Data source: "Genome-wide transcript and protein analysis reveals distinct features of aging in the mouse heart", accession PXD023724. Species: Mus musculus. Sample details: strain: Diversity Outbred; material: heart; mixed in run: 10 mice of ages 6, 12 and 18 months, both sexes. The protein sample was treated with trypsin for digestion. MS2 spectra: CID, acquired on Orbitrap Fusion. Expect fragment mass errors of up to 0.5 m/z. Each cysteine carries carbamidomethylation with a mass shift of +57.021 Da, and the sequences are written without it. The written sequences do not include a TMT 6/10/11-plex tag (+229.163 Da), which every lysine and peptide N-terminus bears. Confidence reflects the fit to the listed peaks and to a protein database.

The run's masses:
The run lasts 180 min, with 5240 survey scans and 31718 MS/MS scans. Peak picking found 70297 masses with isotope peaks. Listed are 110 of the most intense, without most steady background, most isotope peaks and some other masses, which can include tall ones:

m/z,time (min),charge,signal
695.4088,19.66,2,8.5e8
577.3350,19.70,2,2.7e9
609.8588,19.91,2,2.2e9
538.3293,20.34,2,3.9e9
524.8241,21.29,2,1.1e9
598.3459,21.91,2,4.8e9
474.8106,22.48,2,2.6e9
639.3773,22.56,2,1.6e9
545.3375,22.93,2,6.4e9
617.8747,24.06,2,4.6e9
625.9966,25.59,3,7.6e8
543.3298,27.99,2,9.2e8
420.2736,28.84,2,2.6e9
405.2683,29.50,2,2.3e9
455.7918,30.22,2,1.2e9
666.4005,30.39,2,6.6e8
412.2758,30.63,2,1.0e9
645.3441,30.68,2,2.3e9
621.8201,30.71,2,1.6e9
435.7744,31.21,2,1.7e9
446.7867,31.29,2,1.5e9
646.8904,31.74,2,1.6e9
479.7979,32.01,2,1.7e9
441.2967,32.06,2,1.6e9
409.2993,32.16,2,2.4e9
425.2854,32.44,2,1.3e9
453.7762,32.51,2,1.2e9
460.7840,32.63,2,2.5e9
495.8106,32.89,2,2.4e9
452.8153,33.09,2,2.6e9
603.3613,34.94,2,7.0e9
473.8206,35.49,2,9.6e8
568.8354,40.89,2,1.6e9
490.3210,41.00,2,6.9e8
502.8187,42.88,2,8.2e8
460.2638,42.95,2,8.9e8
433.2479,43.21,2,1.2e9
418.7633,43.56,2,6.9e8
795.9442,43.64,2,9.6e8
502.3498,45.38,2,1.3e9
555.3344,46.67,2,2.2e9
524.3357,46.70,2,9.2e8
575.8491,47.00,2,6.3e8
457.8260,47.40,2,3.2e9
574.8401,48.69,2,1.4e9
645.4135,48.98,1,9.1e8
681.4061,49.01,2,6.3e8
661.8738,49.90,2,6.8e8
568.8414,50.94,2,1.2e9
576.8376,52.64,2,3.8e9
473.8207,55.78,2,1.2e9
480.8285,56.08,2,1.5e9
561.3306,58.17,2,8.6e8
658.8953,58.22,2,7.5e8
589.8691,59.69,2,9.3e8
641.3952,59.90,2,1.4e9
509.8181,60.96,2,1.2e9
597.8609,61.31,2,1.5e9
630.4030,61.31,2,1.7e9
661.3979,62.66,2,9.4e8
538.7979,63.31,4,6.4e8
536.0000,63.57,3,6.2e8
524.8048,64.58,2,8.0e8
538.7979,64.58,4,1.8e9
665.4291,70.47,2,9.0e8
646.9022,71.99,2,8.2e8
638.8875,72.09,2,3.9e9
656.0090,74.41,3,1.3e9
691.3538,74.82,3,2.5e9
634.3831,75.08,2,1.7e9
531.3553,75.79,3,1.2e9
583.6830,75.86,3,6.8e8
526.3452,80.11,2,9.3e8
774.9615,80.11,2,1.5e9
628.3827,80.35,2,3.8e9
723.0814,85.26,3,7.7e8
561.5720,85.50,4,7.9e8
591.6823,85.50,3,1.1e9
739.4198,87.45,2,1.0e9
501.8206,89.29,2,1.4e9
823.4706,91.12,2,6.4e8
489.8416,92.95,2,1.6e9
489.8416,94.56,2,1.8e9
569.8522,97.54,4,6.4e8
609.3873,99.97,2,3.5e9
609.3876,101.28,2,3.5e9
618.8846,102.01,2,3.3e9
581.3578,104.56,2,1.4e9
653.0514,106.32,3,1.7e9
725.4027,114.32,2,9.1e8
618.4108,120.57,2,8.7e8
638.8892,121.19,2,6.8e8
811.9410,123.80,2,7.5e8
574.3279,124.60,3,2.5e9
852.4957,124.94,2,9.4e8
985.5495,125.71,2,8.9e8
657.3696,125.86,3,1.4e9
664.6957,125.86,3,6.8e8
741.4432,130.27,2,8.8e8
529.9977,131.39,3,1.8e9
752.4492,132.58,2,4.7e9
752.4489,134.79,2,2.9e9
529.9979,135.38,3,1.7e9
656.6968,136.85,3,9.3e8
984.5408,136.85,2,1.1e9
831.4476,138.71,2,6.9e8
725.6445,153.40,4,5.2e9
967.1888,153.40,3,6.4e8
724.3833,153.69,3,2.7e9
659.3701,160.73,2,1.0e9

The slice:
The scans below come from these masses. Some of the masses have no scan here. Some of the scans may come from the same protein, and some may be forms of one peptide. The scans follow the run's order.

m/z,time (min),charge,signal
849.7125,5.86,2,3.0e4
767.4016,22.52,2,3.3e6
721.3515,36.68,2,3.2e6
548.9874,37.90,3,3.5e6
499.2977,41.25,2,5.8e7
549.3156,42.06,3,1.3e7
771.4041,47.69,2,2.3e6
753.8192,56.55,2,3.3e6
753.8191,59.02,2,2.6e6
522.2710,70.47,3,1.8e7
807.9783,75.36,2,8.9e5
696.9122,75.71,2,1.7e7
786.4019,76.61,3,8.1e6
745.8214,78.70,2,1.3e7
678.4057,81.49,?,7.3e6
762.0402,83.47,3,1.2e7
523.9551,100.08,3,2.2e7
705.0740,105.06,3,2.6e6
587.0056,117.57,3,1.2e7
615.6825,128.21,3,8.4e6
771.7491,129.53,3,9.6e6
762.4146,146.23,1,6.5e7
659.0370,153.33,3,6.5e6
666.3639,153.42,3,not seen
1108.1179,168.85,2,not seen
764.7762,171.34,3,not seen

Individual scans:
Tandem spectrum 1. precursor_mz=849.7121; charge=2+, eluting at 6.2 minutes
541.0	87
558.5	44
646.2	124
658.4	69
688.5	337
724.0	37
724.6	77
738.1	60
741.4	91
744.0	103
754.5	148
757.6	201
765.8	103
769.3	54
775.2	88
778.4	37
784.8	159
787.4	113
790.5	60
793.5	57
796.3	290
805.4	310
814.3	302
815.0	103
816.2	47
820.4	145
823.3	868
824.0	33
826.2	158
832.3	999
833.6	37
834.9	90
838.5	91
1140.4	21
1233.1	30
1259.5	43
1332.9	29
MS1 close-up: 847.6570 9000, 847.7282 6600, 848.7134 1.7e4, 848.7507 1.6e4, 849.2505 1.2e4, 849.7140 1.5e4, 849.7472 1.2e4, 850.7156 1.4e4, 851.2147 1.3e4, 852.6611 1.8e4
Assigned peaks: -
Interpretation: unassigned

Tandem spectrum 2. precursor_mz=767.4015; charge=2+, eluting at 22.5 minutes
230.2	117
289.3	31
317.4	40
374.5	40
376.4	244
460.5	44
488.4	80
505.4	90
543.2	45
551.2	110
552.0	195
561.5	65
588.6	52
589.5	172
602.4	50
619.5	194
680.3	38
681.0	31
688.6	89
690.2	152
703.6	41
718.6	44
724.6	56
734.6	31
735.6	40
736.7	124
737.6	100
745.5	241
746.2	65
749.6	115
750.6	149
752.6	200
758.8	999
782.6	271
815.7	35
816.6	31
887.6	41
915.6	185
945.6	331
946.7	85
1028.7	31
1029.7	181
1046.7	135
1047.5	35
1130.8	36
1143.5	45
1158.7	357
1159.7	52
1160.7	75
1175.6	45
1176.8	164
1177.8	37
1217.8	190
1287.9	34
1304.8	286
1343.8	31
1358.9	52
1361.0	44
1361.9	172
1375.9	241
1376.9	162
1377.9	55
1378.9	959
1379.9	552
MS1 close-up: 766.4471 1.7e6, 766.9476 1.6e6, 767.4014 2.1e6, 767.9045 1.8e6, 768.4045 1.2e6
Assigned peaks: {"376.4": "y1 +K", "505.4": "y2 +E", "619.5": "y3 +N", "782.6": "y4 +Y", "945.6": "y5 +Y", "1046.7": "y6 +T", "1160.7": "y7 +N", "1217.8": "y8 +G", "317.4": "b1 +S", "374.5": "b2 +G", "488.4": "b3 +N", "589.5": "b4 +T", "752.6": "b5 +Y", "915.6": "b6 +Y", "1029.7": "b7 +N", "1158.7": "b8 +E", "602.4": "y3-17", "1028.7": "y6-18", "734.6": "b5-18", "735.6": "b5-17", "289.3": "a1", "460.5": "a3", "561.5": "a4", "724.6": "a5", "887.6": "a6", "1130.8": "a8", "758.8": "prec-18^2", "946.7": "y5 isotope", "1159.7": "b8 isotope"}
Interpretation: SGNTYYNEK
Est. probability: 99%
From: MAb 31C6 heavy chain (HC, A0A0B6VMB2)

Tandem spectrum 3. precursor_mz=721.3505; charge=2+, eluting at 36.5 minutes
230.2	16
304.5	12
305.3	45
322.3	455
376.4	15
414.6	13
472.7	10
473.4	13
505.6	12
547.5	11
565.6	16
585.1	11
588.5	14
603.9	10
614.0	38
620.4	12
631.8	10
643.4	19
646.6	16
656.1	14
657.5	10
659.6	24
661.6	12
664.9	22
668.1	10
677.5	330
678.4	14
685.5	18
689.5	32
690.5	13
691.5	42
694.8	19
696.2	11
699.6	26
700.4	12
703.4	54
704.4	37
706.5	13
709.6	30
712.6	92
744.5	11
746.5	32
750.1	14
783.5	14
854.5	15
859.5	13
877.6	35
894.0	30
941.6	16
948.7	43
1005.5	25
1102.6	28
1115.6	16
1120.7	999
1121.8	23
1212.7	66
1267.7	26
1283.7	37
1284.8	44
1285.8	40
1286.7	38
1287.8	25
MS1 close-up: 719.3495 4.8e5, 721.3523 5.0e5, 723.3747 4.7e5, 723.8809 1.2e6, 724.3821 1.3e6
Assigned peaks: {"322.3": "y2 +FR", "659.6": "b5", "746.5": "b6 +S", "877.6": "b7 +M", "948.7": "b8 +A", "1005.5": "b9 +G", "1120.7": "b10 +D", "1267.7": "b11 +F", "305.3": "y2-17", "1102.6": "b10-18", "712.6": "prec-18^2", "1121.8": "b10 isotope"}
Interpretation: PSSSASMAGDFR
Est. probability: 99%
From: Sorbin and SH3 domain-containing protein 2 (Sorbs2, Q3UTJ2)

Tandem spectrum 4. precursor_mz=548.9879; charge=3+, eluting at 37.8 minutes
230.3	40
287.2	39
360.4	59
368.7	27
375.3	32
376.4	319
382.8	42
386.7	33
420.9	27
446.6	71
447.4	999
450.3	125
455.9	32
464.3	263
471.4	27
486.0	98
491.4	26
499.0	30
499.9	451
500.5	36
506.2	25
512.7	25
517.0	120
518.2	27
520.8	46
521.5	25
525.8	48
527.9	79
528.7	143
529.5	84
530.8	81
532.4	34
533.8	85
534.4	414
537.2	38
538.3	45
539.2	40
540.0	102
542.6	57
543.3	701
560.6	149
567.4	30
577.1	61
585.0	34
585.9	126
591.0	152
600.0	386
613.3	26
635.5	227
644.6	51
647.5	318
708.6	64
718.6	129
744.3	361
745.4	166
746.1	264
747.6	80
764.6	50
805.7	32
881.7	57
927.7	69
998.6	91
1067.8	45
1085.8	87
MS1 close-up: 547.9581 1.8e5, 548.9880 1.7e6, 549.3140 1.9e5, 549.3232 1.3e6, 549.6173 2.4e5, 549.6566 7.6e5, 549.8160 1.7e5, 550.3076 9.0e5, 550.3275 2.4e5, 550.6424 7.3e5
Assigned peaks: {"376.4": "y1 +K", "447.4": "y2 +A", "560.6": "y3 +I", "647.5": "y4 +S", "718.6": "y5 +A", "881.7": "y6 +Y", "500.5": "b2 +RN", "764.6": "b4 +TY", "927.7": "b5 +Y", "464.3": "b5^2", "998.6": "b6 +A", "499.9": "b6^2", "1085.8": "b7 +S", "600.0": "b8^2 +I", "635.5": "b9^2 +A", "747.6": "b4-17", "534.4": "b7-18^2", "591.0": "b8-18^2"}
Interpretation: RNTYYASIAK
Est. probability: 99%
From: Medium-chain specific acyl-CoA dehydrogenase, mitochondrial (Acadm, P45952)

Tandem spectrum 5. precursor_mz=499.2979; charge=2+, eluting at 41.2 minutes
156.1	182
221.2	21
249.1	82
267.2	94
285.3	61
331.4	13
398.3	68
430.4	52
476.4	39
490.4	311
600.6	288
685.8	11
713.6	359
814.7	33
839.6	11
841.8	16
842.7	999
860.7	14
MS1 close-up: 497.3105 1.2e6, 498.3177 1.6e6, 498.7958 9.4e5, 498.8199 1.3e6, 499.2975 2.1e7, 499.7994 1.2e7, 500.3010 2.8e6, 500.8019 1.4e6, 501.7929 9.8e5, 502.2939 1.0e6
Assigned peaks: {"156.1": "y1 +H", "285.3": "y2 +E", "398.3": "y3 +L", "249.1": "y4^2 +V", "331.4": "b1 +T", "430.4": "b2 +V", "600.6": "b4 +AV", "713.6": "b5 +L", "842.7": "b6 +E", "267.2": "y2-18", "814.7": "a6", "490.4": "prec-18^2"}
Interpretation: TVAVLEH
Est. probability: 99%
From: Tripartite motif-containing protein 72 (Trim72, Q1XH17)

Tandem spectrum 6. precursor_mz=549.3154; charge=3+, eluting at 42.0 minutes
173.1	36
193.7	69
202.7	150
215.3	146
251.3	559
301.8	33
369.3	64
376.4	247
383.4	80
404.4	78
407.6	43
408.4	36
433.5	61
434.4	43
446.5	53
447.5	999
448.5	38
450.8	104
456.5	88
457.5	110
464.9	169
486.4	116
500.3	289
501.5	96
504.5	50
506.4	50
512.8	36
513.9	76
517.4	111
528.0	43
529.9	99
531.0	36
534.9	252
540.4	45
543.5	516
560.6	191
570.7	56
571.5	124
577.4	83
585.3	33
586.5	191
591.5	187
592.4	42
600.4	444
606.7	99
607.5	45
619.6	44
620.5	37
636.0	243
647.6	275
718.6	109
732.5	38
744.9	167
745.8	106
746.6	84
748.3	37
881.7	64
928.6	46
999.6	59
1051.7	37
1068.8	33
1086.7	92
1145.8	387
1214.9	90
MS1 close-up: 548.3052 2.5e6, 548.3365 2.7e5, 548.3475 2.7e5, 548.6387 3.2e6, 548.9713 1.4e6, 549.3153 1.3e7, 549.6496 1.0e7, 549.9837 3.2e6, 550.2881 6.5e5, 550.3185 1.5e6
Compared with scan 4, this peptide measures about 0.98 Da heavier. The peaks in common include scan 4's b8^2, b9^2, y1, y2, y3, y4, y5 and y6.
Assigned peaks: {"376.4": "y1 +K", "447.5": "y2 +A", "560.6": "y3 +I", "647.6": "y4 +S", "718.6": "y5 +A", "881.7": "y6 +Y", "1145.8": "y8 +TY", "193.7": "b1^2 +R", "251.3": "b2^2 +N[Deamidated]", "301.8": "b3^2 +T", "383.4": "b4^2 +Y", "928.6": "b5 +Y", "464.9": "b5^2", "999.6": "b6 +A", "500.3": "b6^2", "1086.7": "b7 +S", "600.4": "b8^2 +I", "636.0": "b9^2 +A", "513.9": "y7-18^2", "534.9": "b7-18^2", "591.5": "b8-18^2", "448.5": "y2 isotope"}
Interpretation: RN[Deamidated]TYYASIAK
Est. probability: 99%
From: Medium-chain specific acyl-CoA dehydrogenase, mitochondrial (Acadm, P45952)

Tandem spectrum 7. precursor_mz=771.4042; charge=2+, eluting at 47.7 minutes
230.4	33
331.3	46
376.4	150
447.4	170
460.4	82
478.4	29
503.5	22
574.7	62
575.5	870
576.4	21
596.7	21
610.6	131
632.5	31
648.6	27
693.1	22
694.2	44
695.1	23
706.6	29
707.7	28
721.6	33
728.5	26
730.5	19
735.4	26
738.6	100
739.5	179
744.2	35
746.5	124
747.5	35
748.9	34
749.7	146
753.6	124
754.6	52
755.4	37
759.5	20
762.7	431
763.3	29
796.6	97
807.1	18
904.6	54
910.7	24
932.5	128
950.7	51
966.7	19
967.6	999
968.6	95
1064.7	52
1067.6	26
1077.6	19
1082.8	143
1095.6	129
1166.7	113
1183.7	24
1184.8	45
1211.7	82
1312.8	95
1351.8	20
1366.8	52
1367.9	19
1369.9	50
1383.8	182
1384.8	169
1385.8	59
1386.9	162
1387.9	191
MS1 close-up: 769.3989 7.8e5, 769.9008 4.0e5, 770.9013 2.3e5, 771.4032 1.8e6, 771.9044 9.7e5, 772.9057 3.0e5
Assigned peaks: {"376.4": "y1 +K", "447.4": "y2 +A", "610.6": "y3 +Y", "796.6": "y4 +W", "910.7": "y5 +N", "967.6": "y6 +G", "1082.8": "y7 +D", "1211.7": "y8 +E", "331.3": "b1 +T", "460.4": "b2 +E", "575.5": "b3 +D", "632.5": "b4 +G", "746.5": "b5 +N", "932.5": "b6 +W", "1095.6": "b7 +Y", "1166.7": "b8 +A", "950.7": "y6-17", "1064.7": "y7-18", "728.5": "b5-18", "1077.6": "b7-18", "904.6": "a6", "1067.6": "a7", "762.7": "prec-18^2", "576.4": "b3 isotope", "747.5": "b5 isotope", "968.6": "y6 isotope"}
Interpretation: TEDGNWYAK
Est. probability: 99%
From: Schlafen family member 5 (Slfn5, Q8CBA2)

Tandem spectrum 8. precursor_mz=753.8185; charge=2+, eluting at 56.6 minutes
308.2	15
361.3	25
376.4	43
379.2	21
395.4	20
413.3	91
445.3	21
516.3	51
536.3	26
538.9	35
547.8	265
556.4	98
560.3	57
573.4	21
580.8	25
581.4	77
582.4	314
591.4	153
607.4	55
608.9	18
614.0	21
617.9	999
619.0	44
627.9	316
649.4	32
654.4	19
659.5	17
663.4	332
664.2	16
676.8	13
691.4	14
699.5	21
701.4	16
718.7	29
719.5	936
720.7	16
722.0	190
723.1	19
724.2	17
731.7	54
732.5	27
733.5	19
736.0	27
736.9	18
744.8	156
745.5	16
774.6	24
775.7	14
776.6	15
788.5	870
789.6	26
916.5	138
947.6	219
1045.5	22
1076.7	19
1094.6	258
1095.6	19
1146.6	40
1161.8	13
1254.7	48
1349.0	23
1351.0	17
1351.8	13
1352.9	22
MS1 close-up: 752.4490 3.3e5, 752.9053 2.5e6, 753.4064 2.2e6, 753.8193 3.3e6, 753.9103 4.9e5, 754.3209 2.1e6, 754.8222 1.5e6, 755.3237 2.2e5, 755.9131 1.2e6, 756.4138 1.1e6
Assigned peaks: {"413.3": "y3 +CAY", "560.3": "y4 +M[Oxidation]", "788.5": "y6 +PM", "916.5": "y7 +Q", "1045.5": "y8 +E", "1146.6": "y9 +T", "361.3": "b1 +M", "591.4": "b3 +TE", "719.5": "b4 +Q", "947.6": "b6 +PM", "1094.6": "b7 +M[Oxidation]", "1254.7": "b8 +C", "445.3": "b2-17", "573.4": "b3-18", "744.8": "prec-18^2", "789.6": "y6 isotope", "1095.6": "b7 isotope"}
Interpretation: MTEQPMM[Oxidation]CAY
Est. probability: 95%
From: Medium-chain specific acyl-CoA dehydrogenase, mitochondrial (Acadm, P45952)

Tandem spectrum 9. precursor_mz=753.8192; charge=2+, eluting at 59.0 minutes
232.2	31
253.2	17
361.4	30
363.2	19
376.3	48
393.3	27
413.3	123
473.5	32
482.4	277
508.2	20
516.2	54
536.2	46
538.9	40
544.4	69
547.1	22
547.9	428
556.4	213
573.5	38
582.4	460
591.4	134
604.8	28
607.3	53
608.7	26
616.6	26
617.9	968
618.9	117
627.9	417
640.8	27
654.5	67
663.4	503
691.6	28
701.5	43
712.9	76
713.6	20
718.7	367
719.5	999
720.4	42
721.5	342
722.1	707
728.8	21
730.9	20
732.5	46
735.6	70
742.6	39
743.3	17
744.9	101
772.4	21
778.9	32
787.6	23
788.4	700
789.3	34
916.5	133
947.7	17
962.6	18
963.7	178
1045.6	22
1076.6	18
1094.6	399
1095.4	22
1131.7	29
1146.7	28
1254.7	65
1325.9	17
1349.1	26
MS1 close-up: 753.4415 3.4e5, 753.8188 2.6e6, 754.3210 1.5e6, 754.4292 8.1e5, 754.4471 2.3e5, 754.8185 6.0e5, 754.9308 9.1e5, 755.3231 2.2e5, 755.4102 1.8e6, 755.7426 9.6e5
The same precursor as scan 8, but 2 min later. A modification may sit on another residue here, which would move the fragments between the two sites. Recurring here: that scan's b4, b7, b8, y3, y6, y7, y8 and y9.
Assigned peaks: {"253.2": "y2 +AY", "413.3": "y3 +C", "544.4": "y4 +M", "788.4": "y6 +PM[Oxidation]", "916.5": "y7 +Q", "1045.6": "y8 +E", "1146.7": "y9 +T", "361.4": "b1 +M", "591.4": "b3 +TE", "719.5": "b4 +Q", "963.7": "b6 +PM[Oxidation]", "1094.6": "b7 +M", "1254.7": "b8 +C", "573.5": "b3-18", "701.5": "b4-18", "1076.6": "b7-18", "744.9": "prec-18^2", "720.4": "b4 isotope", "789.3": "y6 isotope", "1095.4": "b7 isotope"}
Interpretation: MTEQPM[Oxidation]MCAY
Est. probability: 90%
Lower-ranked matches: MTEQP[Oxidation]MMCAY, probability 10%
The peaks do not settle the modification site.
From: Medium-chain specific acyl-CoA dehydrogenase, mitochondrial (Acadm, P45952)

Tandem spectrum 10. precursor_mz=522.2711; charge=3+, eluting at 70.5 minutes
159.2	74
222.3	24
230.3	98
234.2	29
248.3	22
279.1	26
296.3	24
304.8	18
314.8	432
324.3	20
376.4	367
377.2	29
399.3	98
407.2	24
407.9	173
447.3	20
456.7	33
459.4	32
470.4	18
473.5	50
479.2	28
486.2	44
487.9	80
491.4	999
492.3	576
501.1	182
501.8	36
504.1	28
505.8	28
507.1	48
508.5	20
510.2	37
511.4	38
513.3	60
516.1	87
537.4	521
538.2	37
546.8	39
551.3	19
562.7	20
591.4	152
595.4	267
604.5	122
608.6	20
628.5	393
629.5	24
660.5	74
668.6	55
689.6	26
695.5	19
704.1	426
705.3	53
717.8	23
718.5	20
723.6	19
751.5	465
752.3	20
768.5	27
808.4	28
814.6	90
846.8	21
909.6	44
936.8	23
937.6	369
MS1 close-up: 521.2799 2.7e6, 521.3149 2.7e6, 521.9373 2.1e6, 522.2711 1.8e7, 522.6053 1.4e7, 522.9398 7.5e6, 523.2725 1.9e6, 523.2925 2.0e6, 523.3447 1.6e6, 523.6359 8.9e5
Assigned peaks: {"376.4": "y1 +K", "491.4": "y2 +D", "628.5": "y3 +H", "314.8": "y3^2", "814.6": "y4 +W", "407.9": "y4^2", "487.9": "y5^2 +C", "537.4": "y6^2 +V", "591.4": "b3 +FDV", "751.5": "b4 +C", "937.6": "b5 +W", "159.2": "Imm-W", "629.5": "y3 isotope", "752.3": "b4 isotope"}
Interpretation: FDVCWHDK
Est. probability: 99%
From: Tripartite motif-containing protein 72 (Trim72, Q1XH17)

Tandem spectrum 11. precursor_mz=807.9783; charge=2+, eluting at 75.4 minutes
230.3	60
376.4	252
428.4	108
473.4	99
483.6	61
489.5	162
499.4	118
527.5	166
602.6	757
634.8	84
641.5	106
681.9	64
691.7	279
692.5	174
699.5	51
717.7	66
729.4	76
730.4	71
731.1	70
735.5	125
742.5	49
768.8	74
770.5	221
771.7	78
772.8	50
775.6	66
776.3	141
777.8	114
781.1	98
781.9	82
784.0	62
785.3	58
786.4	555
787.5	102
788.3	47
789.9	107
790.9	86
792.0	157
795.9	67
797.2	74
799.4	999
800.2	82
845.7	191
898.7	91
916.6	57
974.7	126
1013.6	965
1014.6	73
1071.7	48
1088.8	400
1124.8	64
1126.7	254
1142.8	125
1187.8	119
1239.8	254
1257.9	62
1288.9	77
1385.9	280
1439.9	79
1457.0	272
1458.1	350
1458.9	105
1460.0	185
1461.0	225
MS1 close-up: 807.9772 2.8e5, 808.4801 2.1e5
Assigned peaks: {"376.4": "y1 +K", "489.5": "y2 +L", "602.6": "y3 +L", "717.7": "y4 +D", "845.7": "y5 +Q", "974.7": "y6 +E", "1088.8": "y7 +N", "1187.8": "y8 +V", "1288.9": "y9 +T", "428.4": "b2 +PT", "527.5": "b3 +V", "641.5": "b4 +N", "770.5": "b5 +E", "898.7": "b6 +Q", "1013.6": "b7 +D", "1126.7": "b8 +L", "1239.8": "b9 +L", "699.5": "y4-18", "1071.7": "y7-17", "499.4": "a3", "742.5": "a5", "799.4": "prec-18^2", "1014.6": "b7 isotope"}
Interpretation: PTVNEQDLLK
Est. probability: 99%
From: Vacuolar protein sorting-associated protein 4B (Vps4b, P46467)

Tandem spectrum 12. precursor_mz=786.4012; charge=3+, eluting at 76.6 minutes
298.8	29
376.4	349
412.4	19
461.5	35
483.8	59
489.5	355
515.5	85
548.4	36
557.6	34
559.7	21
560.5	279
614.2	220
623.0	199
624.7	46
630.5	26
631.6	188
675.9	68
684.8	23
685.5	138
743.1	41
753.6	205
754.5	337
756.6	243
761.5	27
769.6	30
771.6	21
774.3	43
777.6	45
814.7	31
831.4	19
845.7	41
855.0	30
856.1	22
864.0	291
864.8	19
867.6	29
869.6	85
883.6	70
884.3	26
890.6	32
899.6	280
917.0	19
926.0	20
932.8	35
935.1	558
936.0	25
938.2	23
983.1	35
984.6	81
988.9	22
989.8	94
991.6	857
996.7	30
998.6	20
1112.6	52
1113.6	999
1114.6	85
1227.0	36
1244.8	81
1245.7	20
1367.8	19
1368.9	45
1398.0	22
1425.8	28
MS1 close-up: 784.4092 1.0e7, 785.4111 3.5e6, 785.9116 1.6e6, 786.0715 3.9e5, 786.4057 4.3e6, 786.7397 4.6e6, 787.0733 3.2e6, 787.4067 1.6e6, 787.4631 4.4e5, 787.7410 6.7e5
Assigned peaks: {"376.4": "y1 +K", "489.5": "y2 +I", "560.5": "y3 +A", "631.6": "y4 +A", "845.7": "y6 +DV", "932.8": "y7 +S", "989.8": "y8 +G", "1244.8": "y11 +PSA", "623.0": "y11^2", "867.6": "y15^2", "461.5": "b2 +CA", "883.6": "b5 +YCV", "1113.6": "b7 +TE", "1425.8": "b11", "814.7": "b13^2 +SD", "864.0": "b14^2 +V", "899.6": "b15^2 +A", "935.1": "b16^2 +A", "991.6": "b17^2 +I", "614.2": "y11-18^2", "675.9": "b10-18^2", "855.0": "b14-18^2", "890.6": "b15-18^2", "984.6": "b6 or y17^2", "1114.6": "b7 isotope", "1245.7": "y11 isotope"}
Interpretation: CAYCVTEPSAGSDVAAIK
Est. probability: 99%
From: Medium-chain specific acyl-CoA dehydrogenase, mitochondrial (Acadm, P45952)

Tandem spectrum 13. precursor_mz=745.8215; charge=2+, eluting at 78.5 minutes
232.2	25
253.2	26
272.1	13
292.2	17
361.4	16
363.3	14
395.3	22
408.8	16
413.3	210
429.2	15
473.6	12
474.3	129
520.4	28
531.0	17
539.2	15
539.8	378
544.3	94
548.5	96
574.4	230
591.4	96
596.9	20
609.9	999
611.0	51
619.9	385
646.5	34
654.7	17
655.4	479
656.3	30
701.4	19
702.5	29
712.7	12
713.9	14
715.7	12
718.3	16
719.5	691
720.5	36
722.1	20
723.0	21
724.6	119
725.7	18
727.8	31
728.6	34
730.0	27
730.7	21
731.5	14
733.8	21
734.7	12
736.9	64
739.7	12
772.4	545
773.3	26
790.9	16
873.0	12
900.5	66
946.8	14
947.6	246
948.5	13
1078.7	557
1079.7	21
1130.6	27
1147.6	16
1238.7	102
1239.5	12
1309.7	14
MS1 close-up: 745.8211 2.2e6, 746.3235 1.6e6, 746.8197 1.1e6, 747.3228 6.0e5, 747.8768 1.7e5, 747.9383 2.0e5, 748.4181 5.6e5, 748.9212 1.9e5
Compared with scan 8, the neutral mass is about 15.99 Da lighter. Recurring here: that scan's b3, b4, b6 and y3. Shifted by that mass: scan 8's b7 to 1078.7, b8 to 1238.7, y4 to 544.3, y6 to 772.4, y7 to 900.5.
Assigned peaks: {"253.2": "y2 +AY", "413.3": "y3 +C", "544.3": "y4 +M", "772.4": "y6 +PM", "900.5": "y7 +Q", "1130.6": "y9 +TE", "591.4": "b3 +MTE", "719.5": "b4 +Q", "947.6": "b6 +PM", "1078.7": "b7 +M", "1238.7": "b8 +C", "1309.7": "b9 +A", "395.3": "y3-18", "574.4": "b3-17", "702.5": "b4-17", "736.9": "prec-18^2", "720.5": "b4 isotope", "773.3": "y6 isotope", "948.5": "b6 isotope", "1079.7": "b7 isotope", "1239.5": "b8 isotope"}
Interpretation: MTEQPMMCAY
Est. probability: 99%
From: Medium-chain specific acyl-CoA dehydrogenase, mitochondrial (Acadm, P45952)

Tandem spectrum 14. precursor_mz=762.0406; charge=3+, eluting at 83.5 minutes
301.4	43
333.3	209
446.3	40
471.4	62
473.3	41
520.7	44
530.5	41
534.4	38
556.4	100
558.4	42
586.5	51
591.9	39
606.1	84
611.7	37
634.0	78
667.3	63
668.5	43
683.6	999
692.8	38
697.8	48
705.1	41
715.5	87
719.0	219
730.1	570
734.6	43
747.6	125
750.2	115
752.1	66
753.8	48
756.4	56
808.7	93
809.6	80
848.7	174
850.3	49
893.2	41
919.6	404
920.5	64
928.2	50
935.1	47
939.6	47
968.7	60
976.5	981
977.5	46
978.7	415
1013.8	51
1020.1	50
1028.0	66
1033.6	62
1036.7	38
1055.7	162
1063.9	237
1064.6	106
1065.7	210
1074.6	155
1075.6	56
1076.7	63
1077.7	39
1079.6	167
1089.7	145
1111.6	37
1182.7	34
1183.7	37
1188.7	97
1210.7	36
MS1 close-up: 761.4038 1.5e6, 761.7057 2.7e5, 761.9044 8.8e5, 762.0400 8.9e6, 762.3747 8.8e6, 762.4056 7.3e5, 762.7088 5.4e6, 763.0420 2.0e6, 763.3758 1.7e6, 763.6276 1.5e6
Assigned peaks: -
Interpretation: no confident match

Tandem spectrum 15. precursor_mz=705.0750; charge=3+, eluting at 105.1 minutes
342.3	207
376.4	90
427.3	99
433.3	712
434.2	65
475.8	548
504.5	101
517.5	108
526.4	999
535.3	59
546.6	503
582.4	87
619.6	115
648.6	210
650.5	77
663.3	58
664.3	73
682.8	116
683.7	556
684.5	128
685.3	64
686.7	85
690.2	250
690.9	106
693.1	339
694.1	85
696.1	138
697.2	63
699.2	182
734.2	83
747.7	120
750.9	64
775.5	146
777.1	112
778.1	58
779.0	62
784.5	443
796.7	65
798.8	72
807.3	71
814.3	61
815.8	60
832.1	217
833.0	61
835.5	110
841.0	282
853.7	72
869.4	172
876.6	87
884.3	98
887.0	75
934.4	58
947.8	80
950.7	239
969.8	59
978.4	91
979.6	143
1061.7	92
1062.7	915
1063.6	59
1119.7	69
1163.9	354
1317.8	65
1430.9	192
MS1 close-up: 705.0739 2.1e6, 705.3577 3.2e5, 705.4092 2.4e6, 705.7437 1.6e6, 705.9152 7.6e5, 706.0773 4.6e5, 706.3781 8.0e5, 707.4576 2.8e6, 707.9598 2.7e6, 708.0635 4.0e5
Assigned peaks: {"376.4": "y1 +K", "433.3": "y2 +G", "546.6": "y3 +I", "683.7": "y4 +H", "342.3": "y4^2", "796.7": "y5 +I", "853.7": "y6 +G", "950.7": "y7 +P", "475.8": "y7^2", "526.4": "y8^2 +T", "619.6": "y10^2 +AD", "535.3": "b3 +TGF", "648.6": "b4 +I", "747.7": "b5 +V", "876.6": "b6 +E", "947.8": "b7 +A", "1062.7": "b8 +D", "1163.9": "b9 +T", "582.4": "b9^2", "1317.8": "b11 +PG", "1430.9": "b12 +I", "784.5": "b13^2 +H", "841.0": "b14^2 +I", "650.5": "b11-18^2", "775.5": "b13-18^2", "832.1": "b14-18^2", "517.5": "b3-18 or y8-18^2", "699.2": "prec-18^3", "434.2": "y2 isotope", "684.5": "y4 isotope", "1063.6": "b8 isotope"}
Interpretation: TGFIVEADTPGIHIGK
Est. probability: 99%
From: Medium-chain specific acyl-CoA dehydrogenase, mitochondrial (Acadm, P45952)

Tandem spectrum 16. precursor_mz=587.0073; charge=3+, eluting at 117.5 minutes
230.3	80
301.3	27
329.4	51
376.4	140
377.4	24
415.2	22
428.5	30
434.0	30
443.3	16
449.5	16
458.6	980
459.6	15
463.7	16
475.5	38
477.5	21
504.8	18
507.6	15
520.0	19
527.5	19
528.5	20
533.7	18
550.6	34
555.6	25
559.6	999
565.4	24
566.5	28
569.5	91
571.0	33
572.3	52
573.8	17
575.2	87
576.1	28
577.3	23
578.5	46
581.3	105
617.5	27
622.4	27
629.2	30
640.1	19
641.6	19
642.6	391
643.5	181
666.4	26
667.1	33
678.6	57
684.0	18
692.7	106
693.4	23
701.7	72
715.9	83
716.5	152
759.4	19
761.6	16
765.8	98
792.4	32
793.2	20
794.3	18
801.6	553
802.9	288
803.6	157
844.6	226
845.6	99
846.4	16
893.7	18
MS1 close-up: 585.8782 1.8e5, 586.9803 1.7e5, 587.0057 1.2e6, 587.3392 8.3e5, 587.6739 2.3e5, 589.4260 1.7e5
Assigned peaks: {"376.4": "y1 +K", "475.5": "y2 +V", "622.4": "y3 +F", "559.6": "y8^2", "666.4": "y10^2 +VD", "715.9": "y11^2 +V", "329.4": "b1 +V", "428.5": "b2 +V", "642.6": "b4 +VD", "434.0": "b6^2 +SD[Cation:Na]", "477.5": "b7^2 +S", "569.5": "b9^2 +LA", "692.7": "b11^2 +FV", "301.3": "a1", "581.3": "prec-18^3", "377.4": "y1 isotope", "643.5": "b4 isotope"}
Interpretation: VVVDSDSLAFVK, carrying a sodium ion in place of a proton (+21.982 Da) at an undetermined site
Est. probability: 90%
From: Iron-sulfur cluster assembly 2 homolog, mitochondrial (Isca2, Q9DCB8)

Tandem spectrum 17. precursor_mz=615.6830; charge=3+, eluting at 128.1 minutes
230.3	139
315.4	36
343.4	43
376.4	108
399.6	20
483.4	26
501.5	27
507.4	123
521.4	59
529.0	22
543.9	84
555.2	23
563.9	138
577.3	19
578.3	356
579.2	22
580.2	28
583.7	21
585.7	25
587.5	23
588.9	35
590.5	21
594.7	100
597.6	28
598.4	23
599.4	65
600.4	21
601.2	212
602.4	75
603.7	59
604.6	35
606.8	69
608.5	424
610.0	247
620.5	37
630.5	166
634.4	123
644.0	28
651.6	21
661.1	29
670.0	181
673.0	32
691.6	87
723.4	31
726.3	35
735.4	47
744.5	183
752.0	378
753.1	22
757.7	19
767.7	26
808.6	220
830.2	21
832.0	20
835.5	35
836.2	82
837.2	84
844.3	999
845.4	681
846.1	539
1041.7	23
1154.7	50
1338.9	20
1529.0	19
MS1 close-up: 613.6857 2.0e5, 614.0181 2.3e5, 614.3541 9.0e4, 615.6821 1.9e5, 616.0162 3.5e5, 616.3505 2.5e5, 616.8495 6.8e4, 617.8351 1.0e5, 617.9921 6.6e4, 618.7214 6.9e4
Assigned peaks: -
Interpretation: no confident match

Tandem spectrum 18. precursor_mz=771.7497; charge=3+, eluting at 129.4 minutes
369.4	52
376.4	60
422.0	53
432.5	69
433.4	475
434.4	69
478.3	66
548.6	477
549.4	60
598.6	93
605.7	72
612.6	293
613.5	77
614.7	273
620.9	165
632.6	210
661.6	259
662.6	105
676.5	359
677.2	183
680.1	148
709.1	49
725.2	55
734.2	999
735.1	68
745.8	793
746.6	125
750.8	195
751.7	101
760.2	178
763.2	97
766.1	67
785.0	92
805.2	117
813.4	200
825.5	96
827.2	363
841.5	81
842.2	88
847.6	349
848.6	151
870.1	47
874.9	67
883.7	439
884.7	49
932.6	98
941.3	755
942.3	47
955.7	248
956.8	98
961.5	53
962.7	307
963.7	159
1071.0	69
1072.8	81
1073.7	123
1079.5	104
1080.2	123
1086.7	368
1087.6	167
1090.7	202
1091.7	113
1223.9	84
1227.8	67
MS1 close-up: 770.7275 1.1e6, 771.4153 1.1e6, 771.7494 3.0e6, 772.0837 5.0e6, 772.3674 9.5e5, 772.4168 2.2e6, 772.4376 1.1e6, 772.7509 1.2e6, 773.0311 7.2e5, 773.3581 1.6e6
Assigned peaks: {"376.4": "y1 +K", "433.4": "y2 +G", "548.6": "y3 +N[Deamidated]", "661.6": "y4 +L", "847.6": "y5 +W", "962.7": "y6 +D", "1090.7": "y7 +Q", "1227.8": "y8 +H", "614.7": "y8^2", "680.1": "y9^2 +M", "785.0": "y11^2 +PI", "841.5": "y12^2 +L", "632.6": "b4", "745.8": "b5 +L", "955.7": "b7 +PI", "1086.7": "b8 +M", "1223.9": "b9 +H", "612.6": "b9^2", "676.5": "b10^2 +Q", "734.2": "b11^2 +D", "827.2": "b12^2 +W", "883.7": "b13^2 +L", "941.3": "b14^2 +N[Deamidated]", "1073.7": "y7-17", "725.2": "b11-18^2", "766.1": "prec-18^3", "434.4": "y2 isotope", "549.4": "y3 isotope", "662.6": "y4 isotope", "746.6": "b5 isotope", "848.6": "y5 isotope", "956.8": "b7 isotope", "963.7": "y6 isotope", "1087.6": "b8 isotope", "1091.7": "y7 isotope"}
Interpretation: SVSELPIMHQDWLN[Deamidated]GK
Est. probability: 99%
From: MAb 31C6 heavy chain (HC, A0A0B6VMB2)

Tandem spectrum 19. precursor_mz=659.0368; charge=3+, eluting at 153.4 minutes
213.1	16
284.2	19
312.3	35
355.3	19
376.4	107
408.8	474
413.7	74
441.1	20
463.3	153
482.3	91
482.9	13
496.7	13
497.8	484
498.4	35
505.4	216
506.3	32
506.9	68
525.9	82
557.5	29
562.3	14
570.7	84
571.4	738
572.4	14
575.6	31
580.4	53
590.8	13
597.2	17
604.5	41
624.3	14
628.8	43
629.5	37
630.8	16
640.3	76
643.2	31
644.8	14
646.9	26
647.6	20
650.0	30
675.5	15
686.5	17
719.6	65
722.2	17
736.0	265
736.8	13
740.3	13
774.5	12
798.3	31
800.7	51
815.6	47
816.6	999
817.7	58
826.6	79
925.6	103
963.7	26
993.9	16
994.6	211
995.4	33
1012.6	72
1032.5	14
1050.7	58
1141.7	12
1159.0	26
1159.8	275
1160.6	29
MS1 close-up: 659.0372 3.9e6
Assigned peaks: {"376.4": "y1 +K", "505.4": "y2 +E", "604.5": "y3 +V", "719.6": "y4 +D", "816.6": "y5 +P", "408.8": "y5^2", "963.7": "y6 +F", "482.3": "y6^2", "1050.7": "y7 +S", "525.9": "y7^2", "575.6": "y8^2 +V", "640.3": "b4", "826.6": "b5 +W", "925.6": "b6 +V", "463.3": "b6^2", "1012.6": "b7 +S", "506.9": "b7^2", "1159.8": "b8 +F", "580.4": "b8^2", "736.0": "b11^2 +PDV", "994.6": "b7-18", "497.8": "b7-18^2", "571.4": "b8-18^2", "506.3": "y2 isotope", "817.7": "y5 isotope", "1160.6": "b8 isotope"}
Interpretation: ELPAWVSFPDVEK
Est. probability: 99%
From: Extended synaptotagmin-1 (Esyt1, Q3U7R1)

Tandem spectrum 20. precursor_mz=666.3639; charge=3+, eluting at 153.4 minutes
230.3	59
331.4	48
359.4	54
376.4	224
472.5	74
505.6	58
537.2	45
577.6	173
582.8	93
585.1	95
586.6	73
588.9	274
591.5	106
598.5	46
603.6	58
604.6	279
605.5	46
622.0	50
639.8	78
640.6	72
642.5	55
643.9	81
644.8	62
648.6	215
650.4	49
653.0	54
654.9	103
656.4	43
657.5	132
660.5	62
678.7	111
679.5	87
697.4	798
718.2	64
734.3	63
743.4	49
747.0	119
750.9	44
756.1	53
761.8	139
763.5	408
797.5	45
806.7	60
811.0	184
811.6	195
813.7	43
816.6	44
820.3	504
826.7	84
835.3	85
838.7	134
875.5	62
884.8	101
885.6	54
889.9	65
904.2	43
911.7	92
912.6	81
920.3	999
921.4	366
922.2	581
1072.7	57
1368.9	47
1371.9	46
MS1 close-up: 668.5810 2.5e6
Against scan 19, this peptide measures about 21.98 Da heavier. Recurring here: scan 19's b4, b5, y1, y2 and y3. Shifted by that mass, divided by the ion's charge: that scan's b11^2 to 747.0, y5 to 838.7, y7 to 1072.7, y7^2 to 537.2.
Assigned peaks: {"376.4": "y1 +K", "505.6": "y2 +E", "604.6": "y3 +V", "838.7": "y5 +PD[Cation:Na]", "1072.7": "y7 +SF", "537.2": "y7^2", "763.5": "y11^2", "820.3": "y12^2 +L", "472.5": "b2 +EL", "640.6": "b4 +PA", "826.7": "b5 +W", "697.4": "b10^2", "747.0": "b11^2 +V", "577.6": "y8-18^2", "331.4": "a1", "605.5": "y3 isotope"}
Interpretation: ELPAWVSFPDVEK with a sodium ion in place of a proton (+21.982 Da); the site is not settled
Est. probability: 90%
From: Extended synaptotagmin-1 (Esyt1, Q3U7R1)

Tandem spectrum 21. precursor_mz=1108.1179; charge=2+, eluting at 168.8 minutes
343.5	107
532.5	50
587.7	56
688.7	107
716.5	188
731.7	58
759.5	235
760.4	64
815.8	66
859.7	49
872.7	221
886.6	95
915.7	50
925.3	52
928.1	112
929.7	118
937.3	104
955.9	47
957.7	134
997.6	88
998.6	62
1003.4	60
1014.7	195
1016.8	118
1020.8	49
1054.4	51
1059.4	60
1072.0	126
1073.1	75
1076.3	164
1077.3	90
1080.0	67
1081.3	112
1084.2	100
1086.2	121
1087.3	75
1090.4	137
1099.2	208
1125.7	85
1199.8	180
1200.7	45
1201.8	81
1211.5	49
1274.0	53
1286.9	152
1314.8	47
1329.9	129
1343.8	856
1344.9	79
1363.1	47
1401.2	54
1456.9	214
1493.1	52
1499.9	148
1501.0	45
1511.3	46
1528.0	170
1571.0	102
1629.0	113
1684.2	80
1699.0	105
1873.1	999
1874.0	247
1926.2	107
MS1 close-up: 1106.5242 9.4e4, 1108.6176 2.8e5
Assigned peaks: {"532.5": "y4", "716.5": "y6 +AL", "815.8": "y7 +V", "886.6": "y8 +A", "957.7": "y9 +A", "1014.7": "y10 +G", "1199.8": "y12 +GQ", "1286.9": "y13 +S", "1343.8": "y14 +G", "1456.9": "y15 +L", "1528.0": "y16 +A", "1629.0": "y17 +T", "1873.1": "y19 +PF", "937.3": "y19^2", "343.5": "b1 +L", "587.7": "b3 +PF", "688.7": "b4 +T", "759.5": "b5 +A", "872.7": "b6 +L", "929.7": "b7 +G", "1016.8": "b8 +S", "1201.8": "b10 +GQ", "1329.9": "b12 +GA", "1499.9": "b14 +AV", "1571.0": "b15 +A", "1684.2": "b16 +L", "1926.2": "b18 +LE", "1125.7": "y11-17", "928.1": "y19-18^2", "731.7": "a5", "1099.2": "prec-18^2", "760.4": "b5 isotope", "1200.7": "y12 isotope", "1344.9": "y14 isotope", "1501.0": "b14 isotope", "1874.0": "y19 isotope"}
Interpretation: LPFTALGSGQGAAVALLEDR
Est. probability: 99%
From: Proteasome subunit beta type-10 (Psmb10, O35955)

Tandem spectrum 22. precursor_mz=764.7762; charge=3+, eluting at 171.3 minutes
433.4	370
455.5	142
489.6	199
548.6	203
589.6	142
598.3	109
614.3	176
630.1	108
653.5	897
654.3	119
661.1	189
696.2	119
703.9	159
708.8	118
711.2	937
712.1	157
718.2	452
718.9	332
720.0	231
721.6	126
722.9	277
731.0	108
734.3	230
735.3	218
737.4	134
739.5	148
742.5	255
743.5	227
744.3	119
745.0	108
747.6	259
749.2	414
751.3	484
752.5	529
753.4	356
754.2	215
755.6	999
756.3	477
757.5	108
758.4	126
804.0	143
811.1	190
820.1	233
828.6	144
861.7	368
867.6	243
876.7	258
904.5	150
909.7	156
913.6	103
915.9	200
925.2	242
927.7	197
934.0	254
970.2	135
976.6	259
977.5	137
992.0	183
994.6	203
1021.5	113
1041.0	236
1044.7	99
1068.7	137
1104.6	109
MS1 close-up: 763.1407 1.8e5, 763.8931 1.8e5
Assigned peaks: -
Interpretation: unassigned

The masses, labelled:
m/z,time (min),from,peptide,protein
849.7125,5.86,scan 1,no label,-
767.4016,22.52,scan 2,SGNTYYNEK,MAb 31C6 heavy chain (A0A0B6VMB2)
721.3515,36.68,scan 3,PSSSASMAGDFR,Sorbs2
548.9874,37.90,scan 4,RNTYYASIAK,Acadm
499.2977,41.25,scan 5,TVAVLEH,Trim72
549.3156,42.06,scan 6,RN[Deamidated]TYYASIAK,Acadm
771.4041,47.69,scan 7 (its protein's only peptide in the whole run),TEDGNWYAK,Slfn5 (rests on one peptide)
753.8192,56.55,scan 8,MTEQPMM[Oxidation]CAY,Acadm
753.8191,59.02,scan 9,MTEQPM[Oxidation]MCAY (site uncertain),Acadm
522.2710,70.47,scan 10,FDVCWHDK,Trim72
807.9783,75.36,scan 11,PTVNEQDLLK,Vps4b
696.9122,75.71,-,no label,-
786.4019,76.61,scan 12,CAYCVTEPSAGSDVAAIK,Acadm
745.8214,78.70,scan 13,MTEQPMMCAY,Acadm
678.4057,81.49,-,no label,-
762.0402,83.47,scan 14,no label,-
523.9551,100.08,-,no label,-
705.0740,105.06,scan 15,TGFIVEADTPGIHIGK,Acadm
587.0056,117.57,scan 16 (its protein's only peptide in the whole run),"VVVDSDSLAFVK and a sodium ion in place of a proton (+21.982 Da), position not fixed by the fragments",Isca2 (rests on one peptide)
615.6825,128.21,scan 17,no label,-
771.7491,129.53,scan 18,SVSELPIMHQDWLN[Deamidated]GK,MAb 31C6 heavy chain (A0A0B6VMB2)
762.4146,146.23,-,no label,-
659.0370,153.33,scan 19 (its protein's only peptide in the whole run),ELPAWVSFPDVEK,Esyt1 (rests on one peptide)
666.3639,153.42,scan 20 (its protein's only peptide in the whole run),ELPAWVSFPDVEK with a sodium ion in place of a proton (+21.982 Da) (unlocalised),Esyt1 (rests on one peptide)
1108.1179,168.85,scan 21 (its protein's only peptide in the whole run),LPFTALGSGQGAAVALLEDR,Psmb10 (rests on one peptide)
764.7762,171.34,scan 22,no label,-

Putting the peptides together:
- Scans 2 and 18: 2 peptides of MAb 31C6 heavy chain (HC, A0A0B6VMB2). These scans cover residues 74-82 and 315-330 of its 460 residues.
- Scans 4, 6, 8, 9, 12, 13 and 15: 4 peptides of Medium-chain specific acyl-CoA dehydrogenase, mitochondrial (Acadm, P45952). These scans cover residues 149-173, 220-235 and 349-358 of its 421 residues.
- Scans 5 and 10: 2 peptides of Tripartite motif-containing protein 72 (Trim72, Q1XH17). These scans cover residues 150-156 and 453-460 of its 477 residues.